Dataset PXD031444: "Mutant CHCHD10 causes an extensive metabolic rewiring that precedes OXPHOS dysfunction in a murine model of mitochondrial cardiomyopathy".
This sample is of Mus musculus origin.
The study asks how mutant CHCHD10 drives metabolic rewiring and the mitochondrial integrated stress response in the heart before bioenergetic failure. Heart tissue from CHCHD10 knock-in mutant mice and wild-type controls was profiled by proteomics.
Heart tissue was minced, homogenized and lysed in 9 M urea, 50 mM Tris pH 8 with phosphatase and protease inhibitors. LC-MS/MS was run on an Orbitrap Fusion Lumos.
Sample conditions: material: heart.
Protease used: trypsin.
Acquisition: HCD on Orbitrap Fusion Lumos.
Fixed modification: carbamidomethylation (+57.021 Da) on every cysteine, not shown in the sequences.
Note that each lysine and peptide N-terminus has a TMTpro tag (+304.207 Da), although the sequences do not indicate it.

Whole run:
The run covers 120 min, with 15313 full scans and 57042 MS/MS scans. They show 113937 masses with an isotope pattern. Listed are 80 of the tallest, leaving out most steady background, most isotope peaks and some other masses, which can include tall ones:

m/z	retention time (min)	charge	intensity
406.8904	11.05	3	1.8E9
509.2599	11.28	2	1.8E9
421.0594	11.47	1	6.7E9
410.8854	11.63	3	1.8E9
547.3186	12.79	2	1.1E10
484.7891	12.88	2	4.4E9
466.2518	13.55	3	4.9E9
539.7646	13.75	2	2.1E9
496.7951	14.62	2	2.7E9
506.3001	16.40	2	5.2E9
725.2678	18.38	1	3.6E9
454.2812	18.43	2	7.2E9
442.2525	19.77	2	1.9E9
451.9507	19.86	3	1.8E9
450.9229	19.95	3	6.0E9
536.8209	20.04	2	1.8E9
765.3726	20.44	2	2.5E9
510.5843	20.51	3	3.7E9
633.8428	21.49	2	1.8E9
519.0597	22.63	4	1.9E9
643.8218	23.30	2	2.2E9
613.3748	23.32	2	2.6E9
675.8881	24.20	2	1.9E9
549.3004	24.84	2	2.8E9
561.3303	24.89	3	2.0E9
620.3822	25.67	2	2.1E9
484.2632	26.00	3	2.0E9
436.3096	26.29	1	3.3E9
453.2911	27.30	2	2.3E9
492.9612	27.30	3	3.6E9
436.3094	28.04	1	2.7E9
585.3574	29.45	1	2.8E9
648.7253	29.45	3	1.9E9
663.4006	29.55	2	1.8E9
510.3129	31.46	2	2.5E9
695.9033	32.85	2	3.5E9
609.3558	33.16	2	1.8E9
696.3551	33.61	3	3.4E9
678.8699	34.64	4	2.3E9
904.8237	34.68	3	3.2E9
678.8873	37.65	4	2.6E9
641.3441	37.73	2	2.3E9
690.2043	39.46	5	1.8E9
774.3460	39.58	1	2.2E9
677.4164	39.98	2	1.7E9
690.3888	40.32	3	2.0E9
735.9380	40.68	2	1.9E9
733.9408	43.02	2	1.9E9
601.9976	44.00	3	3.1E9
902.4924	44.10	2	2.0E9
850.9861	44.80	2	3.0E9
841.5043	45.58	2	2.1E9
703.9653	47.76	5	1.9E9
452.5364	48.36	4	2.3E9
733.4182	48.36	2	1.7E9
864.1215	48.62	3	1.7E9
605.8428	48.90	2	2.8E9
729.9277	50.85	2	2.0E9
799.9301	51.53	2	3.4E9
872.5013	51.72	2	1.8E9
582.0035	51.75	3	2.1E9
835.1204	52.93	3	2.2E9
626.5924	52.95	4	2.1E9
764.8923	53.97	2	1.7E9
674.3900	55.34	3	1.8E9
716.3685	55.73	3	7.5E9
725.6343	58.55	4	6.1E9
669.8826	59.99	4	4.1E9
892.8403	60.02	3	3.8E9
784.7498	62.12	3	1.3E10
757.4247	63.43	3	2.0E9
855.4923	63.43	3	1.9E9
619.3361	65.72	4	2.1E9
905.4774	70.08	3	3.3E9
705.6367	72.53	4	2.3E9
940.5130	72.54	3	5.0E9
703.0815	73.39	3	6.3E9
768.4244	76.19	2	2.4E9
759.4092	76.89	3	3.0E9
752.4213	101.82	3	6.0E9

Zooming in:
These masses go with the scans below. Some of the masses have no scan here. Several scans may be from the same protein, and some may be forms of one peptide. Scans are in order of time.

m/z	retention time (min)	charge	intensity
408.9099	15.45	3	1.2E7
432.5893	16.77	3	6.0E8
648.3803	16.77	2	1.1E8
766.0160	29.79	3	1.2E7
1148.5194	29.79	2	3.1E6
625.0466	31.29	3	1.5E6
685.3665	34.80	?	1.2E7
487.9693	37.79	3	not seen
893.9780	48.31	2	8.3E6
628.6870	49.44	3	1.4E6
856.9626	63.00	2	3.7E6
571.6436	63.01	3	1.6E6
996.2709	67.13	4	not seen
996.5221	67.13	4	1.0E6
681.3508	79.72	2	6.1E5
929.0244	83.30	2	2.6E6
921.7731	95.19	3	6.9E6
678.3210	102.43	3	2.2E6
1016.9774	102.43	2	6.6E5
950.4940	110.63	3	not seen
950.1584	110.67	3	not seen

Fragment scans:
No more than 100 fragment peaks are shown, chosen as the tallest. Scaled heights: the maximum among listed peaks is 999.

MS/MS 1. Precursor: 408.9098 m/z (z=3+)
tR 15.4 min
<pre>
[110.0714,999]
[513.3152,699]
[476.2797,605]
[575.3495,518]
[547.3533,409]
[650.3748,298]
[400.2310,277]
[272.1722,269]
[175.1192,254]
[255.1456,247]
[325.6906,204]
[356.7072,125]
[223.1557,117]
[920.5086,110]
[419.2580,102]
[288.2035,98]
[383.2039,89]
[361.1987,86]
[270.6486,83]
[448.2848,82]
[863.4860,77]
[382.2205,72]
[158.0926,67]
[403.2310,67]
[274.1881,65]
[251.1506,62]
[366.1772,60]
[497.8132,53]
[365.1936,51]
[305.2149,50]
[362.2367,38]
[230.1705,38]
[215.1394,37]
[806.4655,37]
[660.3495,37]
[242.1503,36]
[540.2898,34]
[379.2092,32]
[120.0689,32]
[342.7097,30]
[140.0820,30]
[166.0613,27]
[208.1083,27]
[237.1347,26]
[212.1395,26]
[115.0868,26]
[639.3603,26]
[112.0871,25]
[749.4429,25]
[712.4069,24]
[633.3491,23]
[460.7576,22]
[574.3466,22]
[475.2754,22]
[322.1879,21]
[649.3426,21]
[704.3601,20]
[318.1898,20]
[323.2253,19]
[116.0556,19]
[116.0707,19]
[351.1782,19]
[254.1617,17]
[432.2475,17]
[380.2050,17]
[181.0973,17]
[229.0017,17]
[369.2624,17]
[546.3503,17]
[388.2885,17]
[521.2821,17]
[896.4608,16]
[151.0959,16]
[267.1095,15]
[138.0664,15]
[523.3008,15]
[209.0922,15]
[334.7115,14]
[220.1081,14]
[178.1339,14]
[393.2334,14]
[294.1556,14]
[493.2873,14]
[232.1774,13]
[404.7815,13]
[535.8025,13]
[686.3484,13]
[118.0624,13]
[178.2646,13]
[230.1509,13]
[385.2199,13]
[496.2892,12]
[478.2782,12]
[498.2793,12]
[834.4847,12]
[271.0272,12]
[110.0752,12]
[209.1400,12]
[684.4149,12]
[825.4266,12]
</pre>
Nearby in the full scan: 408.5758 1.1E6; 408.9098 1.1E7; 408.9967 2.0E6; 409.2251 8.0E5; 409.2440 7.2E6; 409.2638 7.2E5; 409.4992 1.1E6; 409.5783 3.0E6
Fragment ions: {"175.12": "y1", "272.17": "y2", "400.23": "y3", "513.32": "y4", "650.37": "y5", "325.69": "y5²⁺", "749.44": "y6", "806.47": "y7", "863.49": "y8", "432.25": "y8²⁺", "362.24": "b1", "419.26": "b2", "476.28": "b3", "575.35": "b4", "712.41": "b5", "356.71": "b5²⁺", "158.09": "y1-NH3", "254.16": "y2-H2O", "255.15": "y2-NH3", "382.22": "y3-H2O", "383.20": "y3-NH3", "496.29": "y4-NH3", "633.35": "y5-NH3", "448.28": "a3", "547.35": "a4", "684.41": "a5", "403.23": "precursor-NH3³⁺", "209.14": "internal-VH-CO", "223.16": "internal-HI-CO", "237.13": "internal-VH", "242.15": "internal-IQ", "251.15": "internal-HI", "294.16": "internal-GVH", "351.18": "internal-GGVH", "379.21": "internal-HIQ", "478.28": "internal-VHIQ", "110.07": "imm(H)", "112.09": "imm(R-NH3)", "305.21": "whole tag"}
Assignment: GGGVHIQPR - 99%
Protein: NADH dehydrogenase [ubiquinone] 1 beta subcomplex subunit 2, mitochondrial (Ndufb2, Q9CPU2)

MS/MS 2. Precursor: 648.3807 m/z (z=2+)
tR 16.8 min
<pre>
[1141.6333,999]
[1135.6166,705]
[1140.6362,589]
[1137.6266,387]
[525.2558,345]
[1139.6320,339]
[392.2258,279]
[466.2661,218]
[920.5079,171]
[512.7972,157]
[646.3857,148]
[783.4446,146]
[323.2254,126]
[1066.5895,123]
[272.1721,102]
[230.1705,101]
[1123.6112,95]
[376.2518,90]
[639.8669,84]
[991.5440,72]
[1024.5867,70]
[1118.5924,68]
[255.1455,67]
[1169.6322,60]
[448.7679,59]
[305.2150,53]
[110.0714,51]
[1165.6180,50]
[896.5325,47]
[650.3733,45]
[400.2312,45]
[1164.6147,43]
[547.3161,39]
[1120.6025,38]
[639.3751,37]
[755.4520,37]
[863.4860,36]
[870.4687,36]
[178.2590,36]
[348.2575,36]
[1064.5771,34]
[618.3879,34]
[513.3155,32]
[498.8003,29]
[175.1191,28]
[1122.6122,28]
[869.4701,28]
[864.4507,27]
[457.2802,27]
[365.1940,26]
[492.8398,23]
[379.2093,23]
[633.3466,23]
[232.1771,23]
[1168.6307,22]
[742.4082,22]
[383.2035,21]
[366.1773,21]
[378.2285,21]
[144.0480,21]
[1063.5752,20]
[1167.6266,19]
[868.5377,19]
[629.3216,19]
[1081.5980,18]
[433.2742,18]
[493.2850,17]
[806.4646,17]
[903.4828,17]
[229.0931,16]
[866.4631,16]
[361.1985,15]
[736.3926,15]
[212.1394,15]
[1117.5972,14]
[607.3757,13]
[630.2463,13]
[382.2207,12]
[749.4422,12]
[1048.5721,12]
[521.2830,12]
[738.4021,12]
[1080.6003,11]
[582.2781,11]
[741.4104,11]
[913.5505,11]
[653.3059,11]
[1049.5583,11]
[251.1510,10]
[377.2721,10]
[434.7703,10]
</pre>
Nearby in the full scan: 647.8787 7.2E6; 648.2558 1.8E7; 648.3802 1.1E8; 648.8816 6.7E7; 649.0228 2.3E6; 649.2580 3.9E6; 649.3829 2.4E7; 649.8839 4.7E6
Relative to scan 1, this peptide measures about 71.04 Da heavier. Recurring here: that scan's y1, y2, y3, y4, y5, y6, y7 and y8. Moved by the same mass, divided by the ion's charge: that scan's b1 to 433.27 (b2 here), b3 to 547.32 (b4 here), b4 to 646.39 (b5 here), b5 to 783.44 (b6 here), b5²⁺ to 392.23 (b6²⁺ here).
Fragment ions: {"175.12": "y1", "272.17": "y2", "400.23": "y3", "513.32": "y4", "650.37": "y5", "749.44": "y6", "806.46": "y7", "863.49": "y8", "920.51": "y9", "376.25": "b1", "433.27": "b2", "547.32": "b4", "646.39": "b5", "783.44": "b6", "392.23": "b6²⁺", "896.53": "b7", "448.77": "b7²⁺", "1024.59": "b8", "512.80": "b8²⁺", "255.15": "y2-NH3", "382.22": "y3-H2O", "383.20": "y3-NH3", "633.35": "y5-NH3", "903.48": "y9-NH3", "348.26": "a1", "618.39": "a5", "755.45": "a6", "868.54": "a7", "639.38": "precursor-H2O²⁺", "639.87": "precursor-NH3²⁺", "379.21": "internal-HIQ", "110.07": "imm(H)", "305.22": "whole tag"}
Assignment: AGGGVHIQPR - 99%
Protein: NADH dehydrogenase [ubiquinone] 1 beta subcomplex subunit 2, mitochondrial (Ndufb2, Q9CPU2)

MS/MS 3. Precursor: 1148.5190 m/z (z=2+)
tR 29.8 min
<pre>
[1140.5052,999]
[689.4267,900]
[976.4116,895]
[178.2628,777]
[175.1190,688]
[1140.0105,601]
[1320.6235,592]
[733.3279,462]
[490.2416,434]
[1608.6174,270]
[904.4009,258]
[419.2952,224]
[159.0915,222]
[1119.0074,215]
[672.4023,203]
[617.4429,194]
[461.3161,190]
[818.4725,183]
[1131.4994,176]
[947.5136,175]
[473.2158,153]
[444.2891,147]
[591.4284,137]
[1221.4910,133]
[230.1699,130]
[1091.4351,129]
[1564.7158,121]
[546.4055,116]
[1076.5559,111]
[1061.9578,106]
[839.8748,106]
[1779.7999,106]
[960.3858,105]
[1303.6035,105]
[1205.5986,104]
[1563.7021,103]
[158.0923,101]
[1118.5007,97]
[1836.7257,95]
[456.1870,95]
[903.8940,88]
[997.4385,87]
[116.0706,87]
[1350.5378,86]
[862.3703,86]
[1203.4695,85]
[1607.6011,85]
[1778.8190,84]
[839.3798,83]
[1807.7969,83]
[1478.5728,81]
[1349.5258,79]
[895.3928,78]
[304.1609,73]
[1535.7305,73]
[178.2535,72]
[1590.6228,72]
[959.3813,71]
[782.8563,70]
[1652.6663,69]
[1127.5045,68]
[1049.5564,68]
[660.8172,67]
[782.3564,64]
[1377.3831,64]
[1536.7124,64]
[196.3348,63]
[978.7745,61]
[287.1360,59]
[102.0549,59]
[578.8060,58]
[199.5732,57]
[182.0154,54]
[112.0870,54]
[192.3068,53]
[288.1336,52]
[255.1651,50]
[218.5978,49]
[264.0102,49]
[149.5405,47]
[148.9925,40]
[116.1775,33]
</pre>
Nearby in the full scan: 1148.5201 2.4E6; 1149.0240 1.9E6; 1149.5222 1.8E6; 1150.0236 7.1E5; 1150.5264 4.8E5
Fragment ions: {"175.12": "y1", "304.16": "y2", "490.24": "y3", "733.33": "y6", "862.37": "y7", "976.41": "y8", "1091.44": "y9", "1349.53": "y11", "1478.57": "y12", "1607.60": "y13", "461.32": "b1", "689.43": "b3", "818.47": "b4", "947.51": "b5", "1076.56": "b6", "1205.60": "b7", "1320.62": "b8", "660.82": "b8²⁺", "1563.70": "b10", "782.36": "b10²⁺", "839.38": "b12²⁺", "903.89": "b13²⁺", "158.09": "y1-NH3", "287.14": "y2-NH3", "473.22": "y3-NH3", "959.38": "y8-NH3", "672.40": "b3-NH3", "1303.60": "b8-NH3", "895.39": "b13-NH3²⁺", "546.41": "a2", "1140.01": "precursor-NH3²⁺", "102.05": "imm(E)", "112.09": "imm(R-NH3)", "159.09": "imm(W)", "782.86": "b10²⁺ iso1", "839.87": "b12²⁺ iso1", "1140.51": "precursor-NH3²⁺ iso1", "1350.54": "y11 iso1", "1564.72": "b10 iso1"}
Assignment: RLDEEEEDNEGGEWER - 99%
Protein: Eukaryotic translation initiation factor 3 subunit C (Eif3c, Q8R1B4)

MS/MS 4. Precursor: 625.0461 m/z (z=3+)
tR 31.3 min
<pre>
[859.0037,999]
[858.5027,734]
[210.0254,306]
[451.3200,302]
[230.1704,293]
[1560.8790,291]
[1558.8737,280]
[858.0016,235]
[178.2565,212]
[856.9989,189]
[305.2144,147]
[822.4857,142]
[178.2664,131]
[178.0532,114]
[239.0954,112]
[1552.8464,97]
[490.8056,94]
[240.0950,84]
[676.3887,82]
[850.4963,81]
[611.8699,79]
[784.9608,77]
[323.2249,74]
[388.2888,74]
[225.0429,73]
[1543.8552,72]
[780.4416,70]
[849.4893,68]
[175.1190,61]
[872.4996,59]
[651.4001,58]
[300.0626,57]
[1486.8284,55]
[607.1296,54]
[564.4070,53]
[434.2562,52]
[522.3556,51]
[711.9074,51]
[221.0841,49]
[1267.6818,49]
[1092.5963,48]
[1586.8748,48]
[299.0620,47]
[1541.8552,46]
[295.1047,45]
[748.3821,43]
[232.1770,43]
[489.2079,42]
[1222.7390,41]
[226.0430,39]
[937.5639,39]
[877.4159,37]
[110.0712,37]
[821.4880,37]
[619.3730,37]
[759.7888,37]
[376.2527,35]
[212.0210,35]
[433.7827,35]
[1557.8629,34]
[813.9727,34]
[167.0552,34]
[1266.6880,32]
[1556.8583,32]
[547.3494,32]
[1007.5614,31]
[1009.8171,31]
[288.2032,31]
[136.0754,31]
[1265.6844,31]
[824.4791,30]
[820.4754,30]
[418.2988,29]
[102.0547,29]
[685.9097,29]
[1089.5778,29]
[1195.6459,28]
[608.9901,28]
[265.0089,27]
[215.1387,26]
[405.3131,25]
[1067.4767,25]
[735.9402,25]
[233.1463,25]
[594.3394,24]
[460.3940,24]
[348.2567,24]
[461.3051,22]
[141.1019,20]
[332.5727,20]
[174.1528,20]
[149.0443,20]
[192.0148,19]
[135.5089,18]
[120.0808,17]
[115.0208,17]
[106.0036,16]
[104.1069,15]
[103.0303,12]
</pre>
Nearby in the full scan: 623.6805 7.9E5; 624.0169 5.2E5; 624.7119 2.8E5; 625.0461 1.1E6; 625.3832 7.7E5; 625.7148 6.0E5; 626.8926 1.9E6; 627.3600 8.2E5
Fragment ions: {"451.32": "y1", "522.36": "y2", "651.40": "y3", "780.44": "y4", "1007.56": "y6", "434.26": "b1", "433.78": "b2²⁺", "490.81": "b3²⁺", "547.35": "b4²⁺", "1222.74": "b5", "611.87": "b5²⁺", "676.39": "b6²⁺", "711.91": "b7²⁺", "619.37": "precursor-NH3³⁺", "102.05": "imm(E)", "305.21": "whole tag"}
Assignment: EKNLEEAK - 90%
Protein: Asparagine--tRNA ligase, cytoplasmic (Nars1, Q8BP47)

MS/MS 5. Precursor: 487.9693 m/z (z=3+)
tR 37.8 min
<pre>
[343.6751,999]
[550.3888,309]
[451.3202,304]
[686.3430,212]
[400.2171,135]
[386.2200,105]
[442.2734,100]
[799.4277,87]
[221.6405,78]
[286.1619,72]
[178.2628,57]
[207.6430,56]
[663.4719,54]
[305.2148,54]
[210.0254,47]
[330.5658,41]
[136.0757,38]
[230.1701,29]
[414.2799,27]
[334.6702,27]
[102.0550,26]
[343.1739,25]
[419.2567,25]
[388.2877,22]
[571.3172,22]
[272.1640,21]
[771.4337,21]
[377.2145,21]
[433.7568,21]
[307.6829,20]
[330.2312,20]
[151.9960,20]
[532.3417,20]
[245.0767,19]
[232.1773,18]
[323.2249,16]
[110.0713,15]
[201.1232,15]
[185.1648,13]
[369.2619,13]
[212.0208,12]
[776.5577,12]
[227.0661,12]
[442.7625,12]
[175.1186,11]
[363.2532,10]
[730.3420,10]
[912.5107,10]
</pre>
Fragment ions: {"451.32": "y1", "550.39": "y2", "663.47": "y3", "776.56": "y4", "442.27": "b1", "221.64": "b1²⁺", "571.32": "b2", "286.16": "b2²⁺", "686.34": "b3", "343.68": "b3²⁺", "799.43": "b4", "400.22": "b4²⁺", "912.51": "b5", "334.67": "b3-H2O²⁺", "414.28": "a1", "771.43": "a4", "227.07": "internal-ED-H2O", "245.08": "internal-ED", "102.06": "imm(E)", "110.07": "imm(H)", "305.21": "whole tag"}
Assignment: HEDLIVK - 99%
Protein: Coiled-coil domain-containing protein 141 (Ccdc141, E9Q8Q6)

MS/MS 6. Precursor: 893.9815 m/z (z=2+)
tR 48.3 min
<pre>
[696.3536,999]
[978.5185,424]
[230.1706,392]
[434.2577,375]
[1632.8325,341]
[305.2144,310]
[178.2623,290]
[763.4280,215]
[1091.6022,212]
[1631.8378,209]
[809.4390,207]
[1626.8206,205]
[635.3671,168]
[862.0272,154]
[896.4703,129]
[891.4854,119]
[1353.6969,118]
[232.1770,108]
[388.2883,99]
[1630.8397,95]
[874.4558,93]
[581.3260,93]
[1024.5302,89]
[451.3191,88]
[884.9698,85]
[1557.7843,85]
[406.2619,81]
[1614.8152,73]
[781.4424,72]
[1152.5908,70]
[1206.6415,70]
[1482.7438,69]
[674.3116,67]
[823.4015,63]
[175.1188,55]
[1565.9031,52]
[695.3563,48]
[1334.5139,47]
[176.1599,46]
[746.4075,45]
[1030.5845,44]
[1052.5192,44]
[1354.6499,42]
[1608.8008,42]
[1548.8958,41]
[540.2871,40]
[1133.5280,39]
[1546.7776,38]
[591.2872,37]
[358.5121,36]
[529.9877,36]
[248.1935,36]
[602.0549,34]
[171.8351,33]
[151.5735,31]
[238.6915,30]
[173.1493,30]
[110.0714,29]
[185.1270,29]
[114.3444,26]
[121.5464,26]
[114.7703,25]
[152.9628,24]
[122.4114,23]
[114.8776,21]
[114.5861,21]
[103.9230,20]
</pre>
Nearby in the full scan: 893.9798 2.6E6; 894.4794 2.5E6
Fragment ions: {"175.12": "y1", "891.49": "y8", "978.52": "y9", "1091.60": "y10", "696.35": "b4", "809.44": "b5", "896.47": "b6", "874.46": "y8-NH3", "1206.64": "b9-H2O", "884.97": "precursor-H2O²⁺", "305.21": "whole tag"}
Assignment: YGGNLSLQSAMSVR - 80%
Protein: DDB1- and CUL4-associated factor 5 (Dcaf5, Q80T85), if the peptide is right

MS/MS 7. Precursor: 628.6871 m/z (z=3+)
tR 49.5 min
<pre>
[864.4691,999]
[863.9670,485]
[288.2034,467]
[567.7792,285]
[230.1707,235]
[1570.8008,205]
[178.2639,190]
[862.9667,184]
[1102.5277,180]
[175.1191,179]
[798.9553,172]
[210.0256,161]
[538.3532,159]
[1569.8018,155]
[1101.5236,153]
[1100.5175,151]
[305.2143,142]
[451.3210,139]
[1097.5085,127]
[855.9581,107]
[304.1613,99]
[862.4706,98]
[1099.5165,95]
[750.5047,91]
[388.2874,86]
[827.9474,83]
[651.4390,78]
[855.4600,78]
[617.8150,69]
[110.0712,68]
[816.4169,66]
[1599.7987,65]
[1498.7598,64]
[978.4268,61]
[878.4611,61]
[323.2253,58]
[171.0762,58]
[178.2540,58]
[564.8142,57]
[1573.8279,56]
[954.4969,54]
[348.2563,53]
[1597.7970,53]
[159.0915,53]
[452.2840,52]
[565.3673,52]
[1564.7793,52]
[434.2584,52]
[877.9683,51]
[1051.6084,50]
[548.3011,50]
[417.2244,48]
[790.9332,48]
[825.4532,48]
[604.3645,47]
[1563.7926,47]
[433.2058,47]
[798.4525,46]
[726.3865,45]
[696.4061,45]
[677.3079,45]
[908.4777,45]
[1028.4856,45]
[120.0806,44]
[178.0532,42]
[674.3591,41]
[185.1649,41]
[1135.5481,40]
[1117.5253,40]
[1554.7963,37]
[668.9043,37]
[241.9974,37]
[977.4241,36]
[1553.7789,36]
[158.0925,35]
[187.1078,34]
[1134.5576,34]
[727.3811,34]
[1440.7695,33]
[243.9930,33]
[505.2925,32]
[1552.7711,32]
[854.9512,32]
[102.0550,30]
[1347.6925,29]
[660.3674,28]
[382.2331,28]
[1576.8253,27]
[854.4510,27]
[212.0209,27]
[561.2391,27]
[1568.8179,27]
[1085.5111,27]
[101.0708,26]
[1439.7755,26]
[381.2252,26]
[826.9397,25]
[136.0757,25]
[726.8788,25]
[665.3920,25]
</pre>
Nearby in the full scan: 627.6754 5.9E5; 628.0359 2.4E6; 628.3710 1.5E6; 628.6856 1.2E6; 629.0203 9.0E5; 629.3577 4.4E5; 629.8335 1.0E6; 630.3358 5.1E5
Fragment ions: {"451.32": "y1", "538.35": "y2", "651.44": "y3", "750.50": "y4", "1051.61": "y6", "604.36": "y7²⁺", "434.26": "b1", "548.30": "b2", "417.22": "b4²⁺", "1134.56": "b6", "567.78": "b6²⁺", "660.37": "y8-NH3²⁺", "816.42": "b4-NH3", "1117.53": "b6-NH3", "102.06": "imm(E)", "159.09": "imm(W)", "305.21": "whole tag"}
Assignment: ENERWDVISK - 90%
Protein: Asparagine--tRNA ligase, cytoplasmic (Nars1, Q8BP47)

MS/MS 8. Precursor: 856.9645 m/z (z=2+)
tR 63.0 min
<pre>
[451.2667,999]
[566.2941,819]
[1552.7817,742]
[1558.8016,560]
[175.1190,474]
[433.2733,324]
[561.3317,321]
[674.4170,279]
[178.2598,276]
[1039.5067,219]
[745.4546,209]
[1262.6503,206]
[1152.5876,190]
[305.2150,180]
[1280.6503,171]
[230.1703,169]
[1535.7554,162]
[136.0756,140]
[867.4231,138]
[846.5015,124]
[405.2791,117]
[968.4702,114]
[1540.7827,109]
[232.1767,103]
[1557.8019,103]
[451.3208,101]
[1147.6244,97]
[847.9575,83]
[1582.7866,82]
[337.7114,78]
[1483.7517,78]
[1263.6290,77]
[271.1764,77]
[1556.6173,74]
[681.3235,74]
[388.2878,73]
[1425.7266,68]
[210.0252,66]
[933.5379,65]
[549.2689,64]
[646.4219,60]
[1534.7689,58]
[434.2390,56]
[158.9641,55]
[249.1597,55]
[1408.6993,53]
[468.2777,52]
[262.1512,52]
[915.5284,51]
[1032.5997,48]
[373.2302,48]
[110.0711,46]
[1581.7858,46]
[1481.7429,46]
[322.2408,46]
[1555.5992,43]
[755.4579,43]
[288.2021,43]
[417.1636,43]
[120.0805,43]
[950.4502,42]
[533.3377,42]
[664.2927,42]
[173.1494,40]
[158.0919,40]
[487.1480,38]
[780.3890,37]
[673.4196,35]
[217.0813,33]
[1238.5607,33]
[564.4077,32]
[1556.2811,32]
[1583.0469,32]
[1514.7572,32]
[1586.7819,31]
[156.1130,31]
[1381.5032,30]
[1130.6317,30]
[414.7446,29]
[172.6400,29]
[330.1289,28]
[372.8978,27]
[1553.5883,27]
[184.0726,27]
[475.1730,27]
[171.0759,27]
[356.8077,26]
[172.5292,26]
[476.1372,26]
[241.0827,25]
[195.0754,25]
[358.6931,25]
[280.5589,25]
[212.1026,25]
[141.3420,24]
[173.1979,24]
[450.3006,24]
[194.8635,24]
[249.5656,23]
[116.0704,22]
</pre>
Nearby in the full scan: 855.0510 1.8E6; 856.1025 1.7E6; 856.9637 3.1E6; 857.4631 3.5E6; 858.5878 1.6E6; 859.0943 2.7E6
Fragment ions: {"175.12": "y1", "288.20": "y2", "451.27": "y3", "566.29": "y4", "681.32": "y5", "780.39": "y6", "867.42": "y7", "968.47": "y8", "1039.51": "y9", "1152.59": "y10", "1280.65": "y11", "433.27": "b1", "561.33": "b2", "674.42": "b3", "745.45": "b4", "846.50": "b5", "933.54": "b6", "1032.60": "b7", "1147.62": "b8", "1262.65": "b9", "1425.73": "b10", "158.09": "y1-NH3", "271.18": "y2-NH3", "434.24": "y3-NH3", "549.27": "y4-NH3", "664.29": "y5-NH3", "950.45": "y8-H2O", "1263.63": "y11-NH3", "915.53": "b6-H2O", "1408.70": "b10-NH3", "405.28": "a1", "533.34": "a2", "646.42": "a3", "847.96": "precursor-H2O²⁺", "330.13": "internal-VDD", "417.16": "internal-SVDD", "136.08": "imm(Y)", "305.22": "whole tag"}
Assignment: QQLATSVDDYLR - 99%
Protein: Coiled-coil domain-containing protein 141 (Ccdc141, E9Q8Q6)

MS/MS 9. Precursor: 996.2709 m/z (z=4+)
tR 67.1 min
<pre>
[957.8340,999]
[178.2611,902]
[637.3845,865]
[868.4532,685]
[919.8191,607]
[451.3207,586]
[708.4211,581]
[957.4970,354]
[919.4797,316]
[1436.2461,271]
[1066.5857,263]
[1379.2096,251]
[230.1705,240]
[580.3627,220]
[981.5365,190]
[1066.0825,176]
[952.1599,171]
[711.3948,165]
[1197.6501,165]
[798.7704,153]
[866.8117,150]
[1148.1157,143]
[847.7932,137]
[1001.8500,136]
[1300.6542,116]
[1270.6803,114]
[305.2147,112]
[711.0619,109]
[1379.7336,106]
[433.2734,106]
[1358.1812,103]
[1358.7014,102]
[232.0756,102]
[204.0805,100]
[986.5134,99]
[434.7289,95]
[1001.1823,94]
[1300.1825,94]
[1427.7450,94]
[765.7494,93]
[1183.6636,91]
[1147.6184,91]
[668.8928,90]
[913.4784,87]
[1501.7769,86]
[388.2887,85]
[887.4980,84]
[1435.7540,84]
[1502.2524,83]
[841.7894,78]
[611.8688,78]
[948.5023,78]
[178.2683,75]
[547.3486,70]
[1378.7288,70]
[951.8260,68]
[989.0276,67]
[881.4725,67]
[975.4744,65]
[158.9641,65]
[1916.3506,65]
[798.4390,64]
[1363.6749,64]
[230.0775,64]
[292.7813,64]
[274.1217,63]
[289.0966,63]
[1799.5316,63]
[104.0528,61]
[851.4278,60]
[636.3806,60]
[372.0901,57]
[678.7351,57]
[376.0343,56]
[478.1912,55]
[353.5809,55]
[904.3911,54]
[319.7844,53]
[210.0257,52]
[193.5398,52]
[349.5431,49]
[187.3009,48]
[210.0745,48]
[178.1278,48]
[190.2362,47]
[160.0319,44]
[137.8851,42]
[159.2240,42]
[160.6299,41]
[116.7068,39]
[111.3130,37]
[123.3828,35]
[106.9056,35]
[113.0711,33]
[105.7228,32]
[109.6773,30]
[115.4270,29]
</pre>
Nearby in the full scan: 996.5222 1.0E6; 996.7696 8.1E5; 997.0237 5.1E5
Fragment ions: {"451.32": "y1", "580.36": "y2", "637.38": "y3", "708.42": "y4", "868.45": "y5", "434.73": "y5²⁺", "981.54": "y6", "433.27": "b1", "547.35": "b4²⁺", "611.87": "b5²⁺", "668.89": "b6²⁺", "1066.08": "b13²⁺", "711.06": "b13³⁺", "1147.62": "b14²⁺", "798.44": "b15³⁺", "1270.68": "b16²⁺", "1378.73": "b18²⁺", "919.48": "b18³⁺", "1435.75": "b19²⁺", "957.50": "b19³⁺", "1001.18": "b20³⁺", "851.43": "y5-NH3", "289.10": "internal-CAG", "478.19": "internal-FTDN", "104.05": "imm(M)", "305.21": "whole tag", "711.39": "b13³⁺ iso1", "798.77": "b15³⁺ iso1", "919.82": "b18³⁺ iso1", "957.83": "b19³⁺ iso1", "1066.59": "b13²⁺ iso1", "1148.12": "b14²⁺ iso1", "1436.25": "b19²⁺ iso1"}
Assignment: QVKEENPTVRPEDYVFTDNMICAGEK - 99%
Protein: Complement C1s-1 subcomponent (C1s1, Q8CG14)

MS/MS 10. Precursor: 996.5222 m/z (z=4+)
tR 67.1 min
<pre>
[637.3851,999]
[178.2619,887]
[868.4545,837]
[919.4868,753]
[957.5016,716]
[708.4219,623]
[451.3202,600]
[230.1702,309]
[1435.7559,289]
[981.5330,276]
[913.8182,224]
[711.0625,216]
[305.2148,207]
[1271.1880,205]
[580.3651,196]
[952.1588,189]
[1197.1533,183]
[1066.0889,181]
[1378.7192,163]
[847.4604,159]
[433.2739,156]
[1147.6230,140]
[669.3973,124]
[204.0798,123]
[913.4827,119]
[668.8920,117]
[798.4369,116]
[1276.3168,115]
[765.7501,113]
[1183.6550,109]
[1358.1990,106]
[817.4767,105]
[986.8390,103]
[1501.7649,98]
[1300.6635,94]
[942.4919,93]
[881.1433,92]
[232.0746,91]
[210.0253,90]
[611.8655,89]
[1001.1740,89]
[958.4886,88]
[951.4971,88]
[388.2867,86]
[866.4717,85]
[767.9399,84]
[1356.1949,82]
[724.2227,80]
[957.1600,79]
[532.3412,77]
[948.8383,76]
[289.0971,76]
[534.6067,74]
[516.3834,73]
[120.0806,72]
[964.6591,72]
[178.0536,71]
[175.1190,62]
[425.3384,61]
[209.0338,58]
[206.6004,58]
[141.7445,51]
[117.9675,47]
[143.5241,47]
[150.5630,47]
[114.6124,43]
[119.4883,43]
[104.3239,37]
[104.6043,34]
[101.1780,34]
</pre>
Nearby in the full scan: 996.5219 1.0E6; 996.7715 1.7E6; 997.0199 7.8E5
Fragment ions: {"451.32": "y1", "580.37": "y2", "637.39": "y3", "708.42": "y4", "868.45": "y5", "981.53": "y6", "433.27": "b1", "532.34": "b2", "611.87": "b5²⁺", "668.89": "b6²⁺", "767.94": "b8²⁺", "817.48": "b9²⁺", "1066.09": "b13²⁺", "711.06": "b13³⁺", "1147.62": "b14²⁺", "1197.15": "b15²⁺", "798.44": "b15³⁺", "847.46": "b16³⁺", "881.14": "b17³⁺", "1378.72": "b18²⁺", "919.49": "b18³⁺", "1435.76": "b19²⁺", "957.50": "b19³⁺", "1001.17": "b20³⁺", "204.08": "internal-CA-CO", "232.07": "internal-CA", "289.10": "internal-CAG", "120.08": "imm(F)", "305.21": "whole tag", "669.40": "b6²⁺ iso1"}
Assignment: QVKEENPTVRPEDYVFTDNMICAGEK picked at isotope +1 - 98%
Protein: Complement C1s-1 subcomponent (C1s1, Q8CG14)

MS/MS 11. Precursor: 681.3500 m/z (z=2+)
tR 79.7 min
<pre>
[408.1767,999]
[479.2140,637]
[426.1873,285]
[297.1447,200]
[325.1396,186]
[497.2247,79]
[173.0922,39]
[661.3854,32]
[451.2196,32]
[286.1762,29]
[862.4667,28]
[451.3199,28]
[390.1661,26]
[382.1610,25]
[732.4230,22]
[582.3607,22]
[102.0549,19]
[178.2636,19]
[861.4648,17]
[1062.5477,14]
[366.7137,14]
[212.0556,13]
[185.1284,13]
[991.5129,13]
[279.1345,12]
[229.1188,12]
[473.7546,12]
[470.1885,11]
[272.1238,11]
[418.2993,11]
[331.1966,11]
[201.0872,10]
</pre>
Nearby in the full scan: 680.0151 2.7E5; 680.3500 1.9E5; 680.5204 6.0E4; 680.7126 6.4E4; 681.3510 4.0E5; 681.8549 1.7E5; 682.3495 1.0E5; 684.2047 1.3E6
Fragment ions: -
Assignment: unidentified

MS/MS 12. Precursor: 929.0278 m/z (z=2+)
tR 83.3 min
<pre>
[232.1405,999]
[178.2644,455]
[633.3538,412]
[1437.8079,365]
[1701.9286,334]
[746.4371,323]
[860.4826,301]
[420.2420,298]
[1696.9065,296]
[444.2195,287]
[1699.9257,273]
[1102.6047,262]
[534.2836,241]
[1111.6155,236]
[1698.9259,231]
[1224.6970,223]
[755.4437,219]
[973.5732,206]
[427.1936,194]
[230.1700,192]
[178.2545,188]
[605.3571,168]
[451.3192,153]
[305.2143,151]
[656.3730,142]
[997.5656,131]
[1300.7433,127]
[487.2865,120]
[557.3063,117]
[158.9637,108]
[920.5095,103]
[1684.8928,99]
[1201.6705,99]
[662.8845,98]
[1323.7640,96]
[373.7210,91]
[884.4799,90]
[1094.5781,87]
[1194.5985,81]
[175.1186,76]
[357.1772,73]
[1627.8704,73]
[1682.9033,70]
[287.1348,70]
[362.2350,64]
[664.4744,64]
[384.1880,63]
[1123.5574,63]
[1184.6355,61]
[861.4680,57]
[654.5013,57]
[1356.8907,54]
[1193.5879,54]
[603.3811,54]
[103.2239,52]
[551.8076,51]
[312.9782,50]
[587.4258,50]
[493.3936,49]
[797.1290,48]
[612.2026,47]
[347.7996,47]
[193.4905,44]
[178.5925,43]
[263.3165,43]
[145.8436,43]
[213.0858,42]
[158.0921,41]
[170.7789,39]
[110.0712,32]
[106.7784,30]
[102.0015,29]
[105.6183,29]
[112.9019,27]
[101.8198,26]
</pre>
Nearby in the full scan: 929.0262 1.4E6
Fragment ions: {"175.12": "y1", "232.14": "y2", "444.22": "y4", "557.31": "y5", "656.37": "y6", "755.44": "y7", "884.48": "y8", "997.57": "y9", "1111.62": "y10", "1224.70": "y11", "1323.76": "y12", "1437.81": "y13", "420.24": "b1", "534.28": "b2", "633.35": "b3", "746.44": "b4", "860.48": "b5", "973.57": "b6", "1102.60": "b7", "1201.67": "b8", "1300.74": "b9", "158.09": "y1-NH3", "427.19": "y4-NH3", "1094.58": "y10-NH3", "1184.64": "b8-NH3", "605.36": "a3", "920.51": "precursor-NH3²⁺", "213.09": "internal-PD", "357.18": "internal-NLE", "305.21": "whole tag"}
Assignment: DNVINLEVVLPDGR - 99%
Protein: Probable D-lactate dehydrogenase, mitochondrial (Ldhd, Q7TNG8)

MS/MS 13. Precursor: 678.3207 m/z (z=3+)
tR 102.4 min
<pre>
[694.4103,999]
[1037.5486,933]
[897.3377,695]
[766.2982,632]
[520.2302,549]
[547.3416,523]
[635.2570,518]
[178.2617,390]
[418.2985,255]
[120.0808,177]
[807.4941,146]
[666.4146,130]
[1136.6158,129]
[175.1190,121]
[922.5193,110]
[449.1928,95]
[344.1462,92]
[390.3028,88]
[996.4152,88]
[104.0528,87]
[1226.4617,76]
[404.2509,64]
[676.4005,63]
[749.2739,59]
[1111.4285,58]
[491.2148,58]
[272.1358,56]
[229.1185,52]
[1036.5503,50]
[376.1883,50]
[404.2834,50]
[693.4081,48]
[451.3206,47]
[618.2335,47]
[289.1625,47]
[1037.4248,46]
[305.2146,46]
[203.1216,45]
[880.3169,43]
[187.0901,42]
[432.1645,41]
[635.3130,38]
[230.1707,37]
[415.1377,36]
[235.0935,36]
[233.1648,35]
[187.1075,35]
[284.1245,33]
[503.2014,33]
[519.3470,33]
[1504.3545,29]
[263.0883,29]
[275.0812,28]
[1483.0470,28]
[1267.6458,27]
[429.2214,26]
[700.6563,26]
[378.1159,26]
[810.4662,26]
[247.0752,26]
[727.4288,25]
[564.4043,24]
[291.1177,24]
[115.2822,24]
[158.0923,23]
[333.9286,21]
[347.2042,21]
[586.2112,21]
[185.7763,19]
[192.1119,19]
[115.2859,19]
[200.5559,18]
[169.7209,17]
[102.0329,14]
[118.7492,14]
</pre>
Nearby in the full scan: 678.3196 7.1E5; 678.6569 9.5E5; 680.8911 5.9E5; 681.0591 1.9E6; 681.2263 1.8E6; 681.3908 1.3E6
Fragment ions: {"175.12": "y1", "289.16": "y2", "449.19": "y3", "520.23": "y4", "635.26": "y5", "766.30": "y6", "897.34": "y7", "996.42": "y8", "1111.43": "y9", "1226.46": "y10", "418.30": "b1", "547.34": "b2", "694.41": "b3", "807.49": "b4", "922.52": "b5", "1037.55": "b6", "1136.62": "b7", "1267.65": "b8", "158.09": "y1-NH3", "272.14": "y2-NH3", "432.16": "y3-NH3", "503.20": "y4-NH3", "618.23": "y5-NH3", "749.27": "y6-NH3", "880.32": "y7-NH3", "676.40": "b3-H2O", "390.30": "a1", "519.35": "a2", "666.41": "a3", "229.12": "internal-LD", "235.09": "internal-MM-CO", "247.08": "internal-MD", "263.09": "internal-MM", "275.08": "internal-CN", "344.15": "internal-LDD", "376.19": "internal-FLD", "378.12": "internal-MMD", "491.21": "internal-FLDD", "104.05": "imm(M)", "120.08": "imm(F)", "305.21": "whole tag"}
Assignment: IEFLDDVMMDACNR - 99%
Protein: Probable D-lactate dehydrogenase, mitochondrial (Ldhd, Q7TNG8)

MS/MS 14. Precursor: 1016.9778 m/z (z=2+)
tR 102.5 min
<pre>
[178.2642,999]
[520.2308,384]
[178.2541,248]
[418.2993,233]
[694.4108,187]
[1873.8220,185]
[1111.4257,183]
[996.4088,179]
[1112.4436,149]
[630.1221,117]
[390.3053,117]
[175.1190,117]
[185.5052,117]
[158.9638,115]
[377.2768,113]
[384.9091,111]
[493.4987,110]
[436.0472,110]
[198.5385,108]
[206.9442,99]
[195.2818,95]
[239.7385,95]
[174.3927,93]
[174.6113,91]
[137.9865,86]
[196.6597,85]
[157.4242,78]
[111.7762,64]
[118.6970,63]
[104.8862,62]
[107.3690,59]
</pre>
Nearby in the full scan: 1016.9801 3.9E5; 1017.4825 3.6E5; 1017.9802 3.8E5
The same neutral mass as scan 13, in a different charge state and at about the same time. Shared peaks include scan 13's b1, b3, y1, y4, y8 and y9.
Fragment ions: {"175.12": "y1", "520.23": "y4", "996.41": "y8", "1111.43": "y9", "418.30": "b1", "694.41": "b3", "390.31": "a1"}
Assignment: IEFLDDVMMDACNR - 90%
Protein: Probable D-lactate dehydrogenase, mitochondrial (Ldhd, Q7TNG8)

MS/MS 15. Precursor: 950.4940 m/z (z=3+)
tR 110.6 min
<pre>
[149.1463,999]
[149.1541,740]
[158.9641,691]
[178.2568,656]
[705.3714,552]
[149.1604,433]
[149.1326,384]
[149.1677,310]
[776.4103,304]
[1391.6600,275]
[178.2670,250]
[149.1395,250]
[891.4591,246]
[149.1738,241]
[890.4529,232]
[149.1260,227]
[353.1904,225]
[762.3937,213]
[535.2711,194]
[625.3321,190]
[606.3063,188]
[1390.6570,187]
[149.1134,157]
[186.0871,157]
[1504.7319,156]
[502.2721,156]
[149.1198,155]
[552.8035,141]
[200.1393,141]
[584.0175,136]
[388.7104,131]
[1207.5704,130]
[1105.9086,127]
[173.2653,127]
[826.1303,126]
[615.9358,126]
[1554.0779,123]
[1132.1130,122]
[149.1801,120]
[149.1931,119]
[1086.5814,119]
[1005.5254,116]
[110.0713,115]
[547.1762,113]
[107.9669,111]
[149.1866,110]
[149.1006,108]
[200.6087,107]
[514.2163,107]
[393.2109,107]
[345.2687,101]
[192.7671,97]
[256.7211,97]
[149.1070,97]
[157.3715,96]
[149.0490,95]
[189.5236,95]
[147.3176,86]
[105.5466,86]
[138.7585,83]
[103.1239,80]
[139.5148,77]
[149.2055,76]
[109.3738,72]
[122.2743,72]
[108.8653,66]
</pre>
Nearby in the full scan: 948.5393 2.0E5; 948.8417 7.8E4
Fragment ions: {"625.33": "y5", "762.39": "y6", "1390.66": "y12", "535.27": "b2", "606.31": "b3", "705.37": "b4", "776.41": "b5", "890.45": "b6", "1086.58": "b8-H2O", "110.07": "imm(H)", "891.46": "b6 iso1", "1391.66": "y12 iso1"}
Assignment: DDAVANLTQLIGEAEELHTYSVR picked at isotope +1 - 90%
Protein: AP-1 complex subunit gamma-like 2 (Ap1g2, O88512)

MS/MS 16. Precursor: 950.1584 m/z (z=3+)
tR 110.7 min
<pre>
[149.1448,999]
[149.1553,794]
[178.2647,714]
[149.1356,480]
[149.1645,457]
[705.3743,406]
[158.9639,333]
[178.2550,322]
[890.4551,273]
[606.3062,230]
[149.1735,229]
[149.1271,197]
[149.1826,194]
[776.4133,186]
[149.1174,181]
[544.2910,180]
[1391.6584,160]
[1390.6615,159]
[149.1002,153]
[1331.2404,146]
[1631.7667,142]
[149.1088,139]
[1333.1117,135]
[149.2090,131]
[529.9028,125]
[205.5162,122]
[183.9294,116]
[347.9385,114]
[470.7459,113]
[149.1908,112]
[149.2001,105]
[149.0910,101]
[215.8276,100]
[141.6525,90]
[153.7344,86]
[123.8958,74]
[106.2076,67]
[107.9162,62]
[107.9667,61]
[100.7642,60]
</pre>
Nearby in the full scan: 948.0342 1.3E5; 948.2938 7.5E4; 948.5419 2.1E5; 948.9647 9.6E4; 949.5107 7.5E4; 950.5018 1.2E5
Fragment ions: {"1390.66": "y12", "606.31": "b3", "705.37": "b4", "776.41": "b5", "890.46": "b6", "1391.66": "y12 iso1"}
Assignment: DDAVANLTQLIGEAEELHTYSVR - 60%
Protein: AP-1 complex subunit gamma-like 2 (Ap1g2, O88512), if the peptide is right

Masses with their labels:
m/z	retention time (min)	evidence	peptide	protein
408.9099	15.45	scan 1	GGGVHIQPR	Ndufb2
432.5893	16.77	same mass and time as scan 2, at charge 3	AGGGVHIQPR	Ndufb2
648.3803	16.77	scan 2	AGGGVHIQPR	Ndufb2
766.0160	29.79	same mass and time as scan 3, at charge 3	RLDEEEEDNEGGEWER	Eif3c
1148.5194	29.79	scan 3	RLDEEEEDNEGGEWER	Eif3c
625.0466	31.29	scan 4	EKNLEEAK	Nars1
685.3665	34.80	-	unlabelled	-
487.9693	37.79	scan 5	HEDLIVK	Ccdc141
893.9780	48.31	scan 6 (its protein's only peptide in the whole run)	YGGNLSLQSAMSVR (uncertain)	Dcaf5, if the peptide is right (rests on one peptide)
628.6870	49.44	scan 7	ENERWDVISK	Nars1
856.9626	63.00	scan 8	QQLATSVDDYLR	Ccdc141
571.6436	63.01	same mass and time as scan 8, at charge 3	QQLATSVDDYLR	Ccdc141
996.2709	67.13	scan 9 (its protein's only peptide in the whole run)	QVKEENPTVRPEDYVFTDNMICAGEK	C1s1 (rests on one peptide)
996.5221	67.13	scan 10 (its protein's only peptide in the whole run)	QVKEENPTVRPEDYVFTDNMICAGEK picked at isotope +1	C1s1 (rests on one peptide)
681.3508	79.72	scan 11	unlabelled	-
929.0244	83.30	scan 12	DNVINLEVVLPDGR	Ldhd
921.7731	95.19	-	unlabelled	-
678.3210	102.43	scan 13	IEFLDDVMMDACNR	Ldhd
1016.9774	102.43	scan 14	IEFLDDVMMDACNR	Ldhd
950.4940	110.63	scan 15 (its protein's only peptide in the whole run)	DDAVANLTQLIGEAEELHTYSVR picked at isotope +1	Ap1g2 (rests on one peptide)
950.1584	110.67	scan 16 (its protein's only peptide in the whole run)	DDAVANLTQLIGEAEELHTYSVR (uncertain)	Ap1g2, if the peptide is right (rests on one peptide)

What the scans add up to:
- Scans 1 and 2: 2 peptides of NADH dehydrogenase [ubiquinone] 1 beta subcomplex subunit 2, mitochondrial (Ndufb2, Q9CPU2). These scans cover residues 34-43 of its 105 residues.
- Scans 4 and 7: 2 peptides of Asparagine--tRNA ligase, cytoplasmic (Nars1, Q8BP47). These scans cover residues 62-71 and 103-110 of its 559 residues.
- Scans 5 and 8: 2 peptides of Coiled-coil domain-containing protein 141 (Ccdc141, E9Q8Q6). These scans cover residues 291-297 and 457-468 of its 1531 residues.
- Scans 12, 13 and 14: 2 peptides of Probable D-lactate dehydrogenase, mitochondrial (Ldhd, Q7TNG8). These scans cover residues 185-198 and 276-289 of its 484 residues.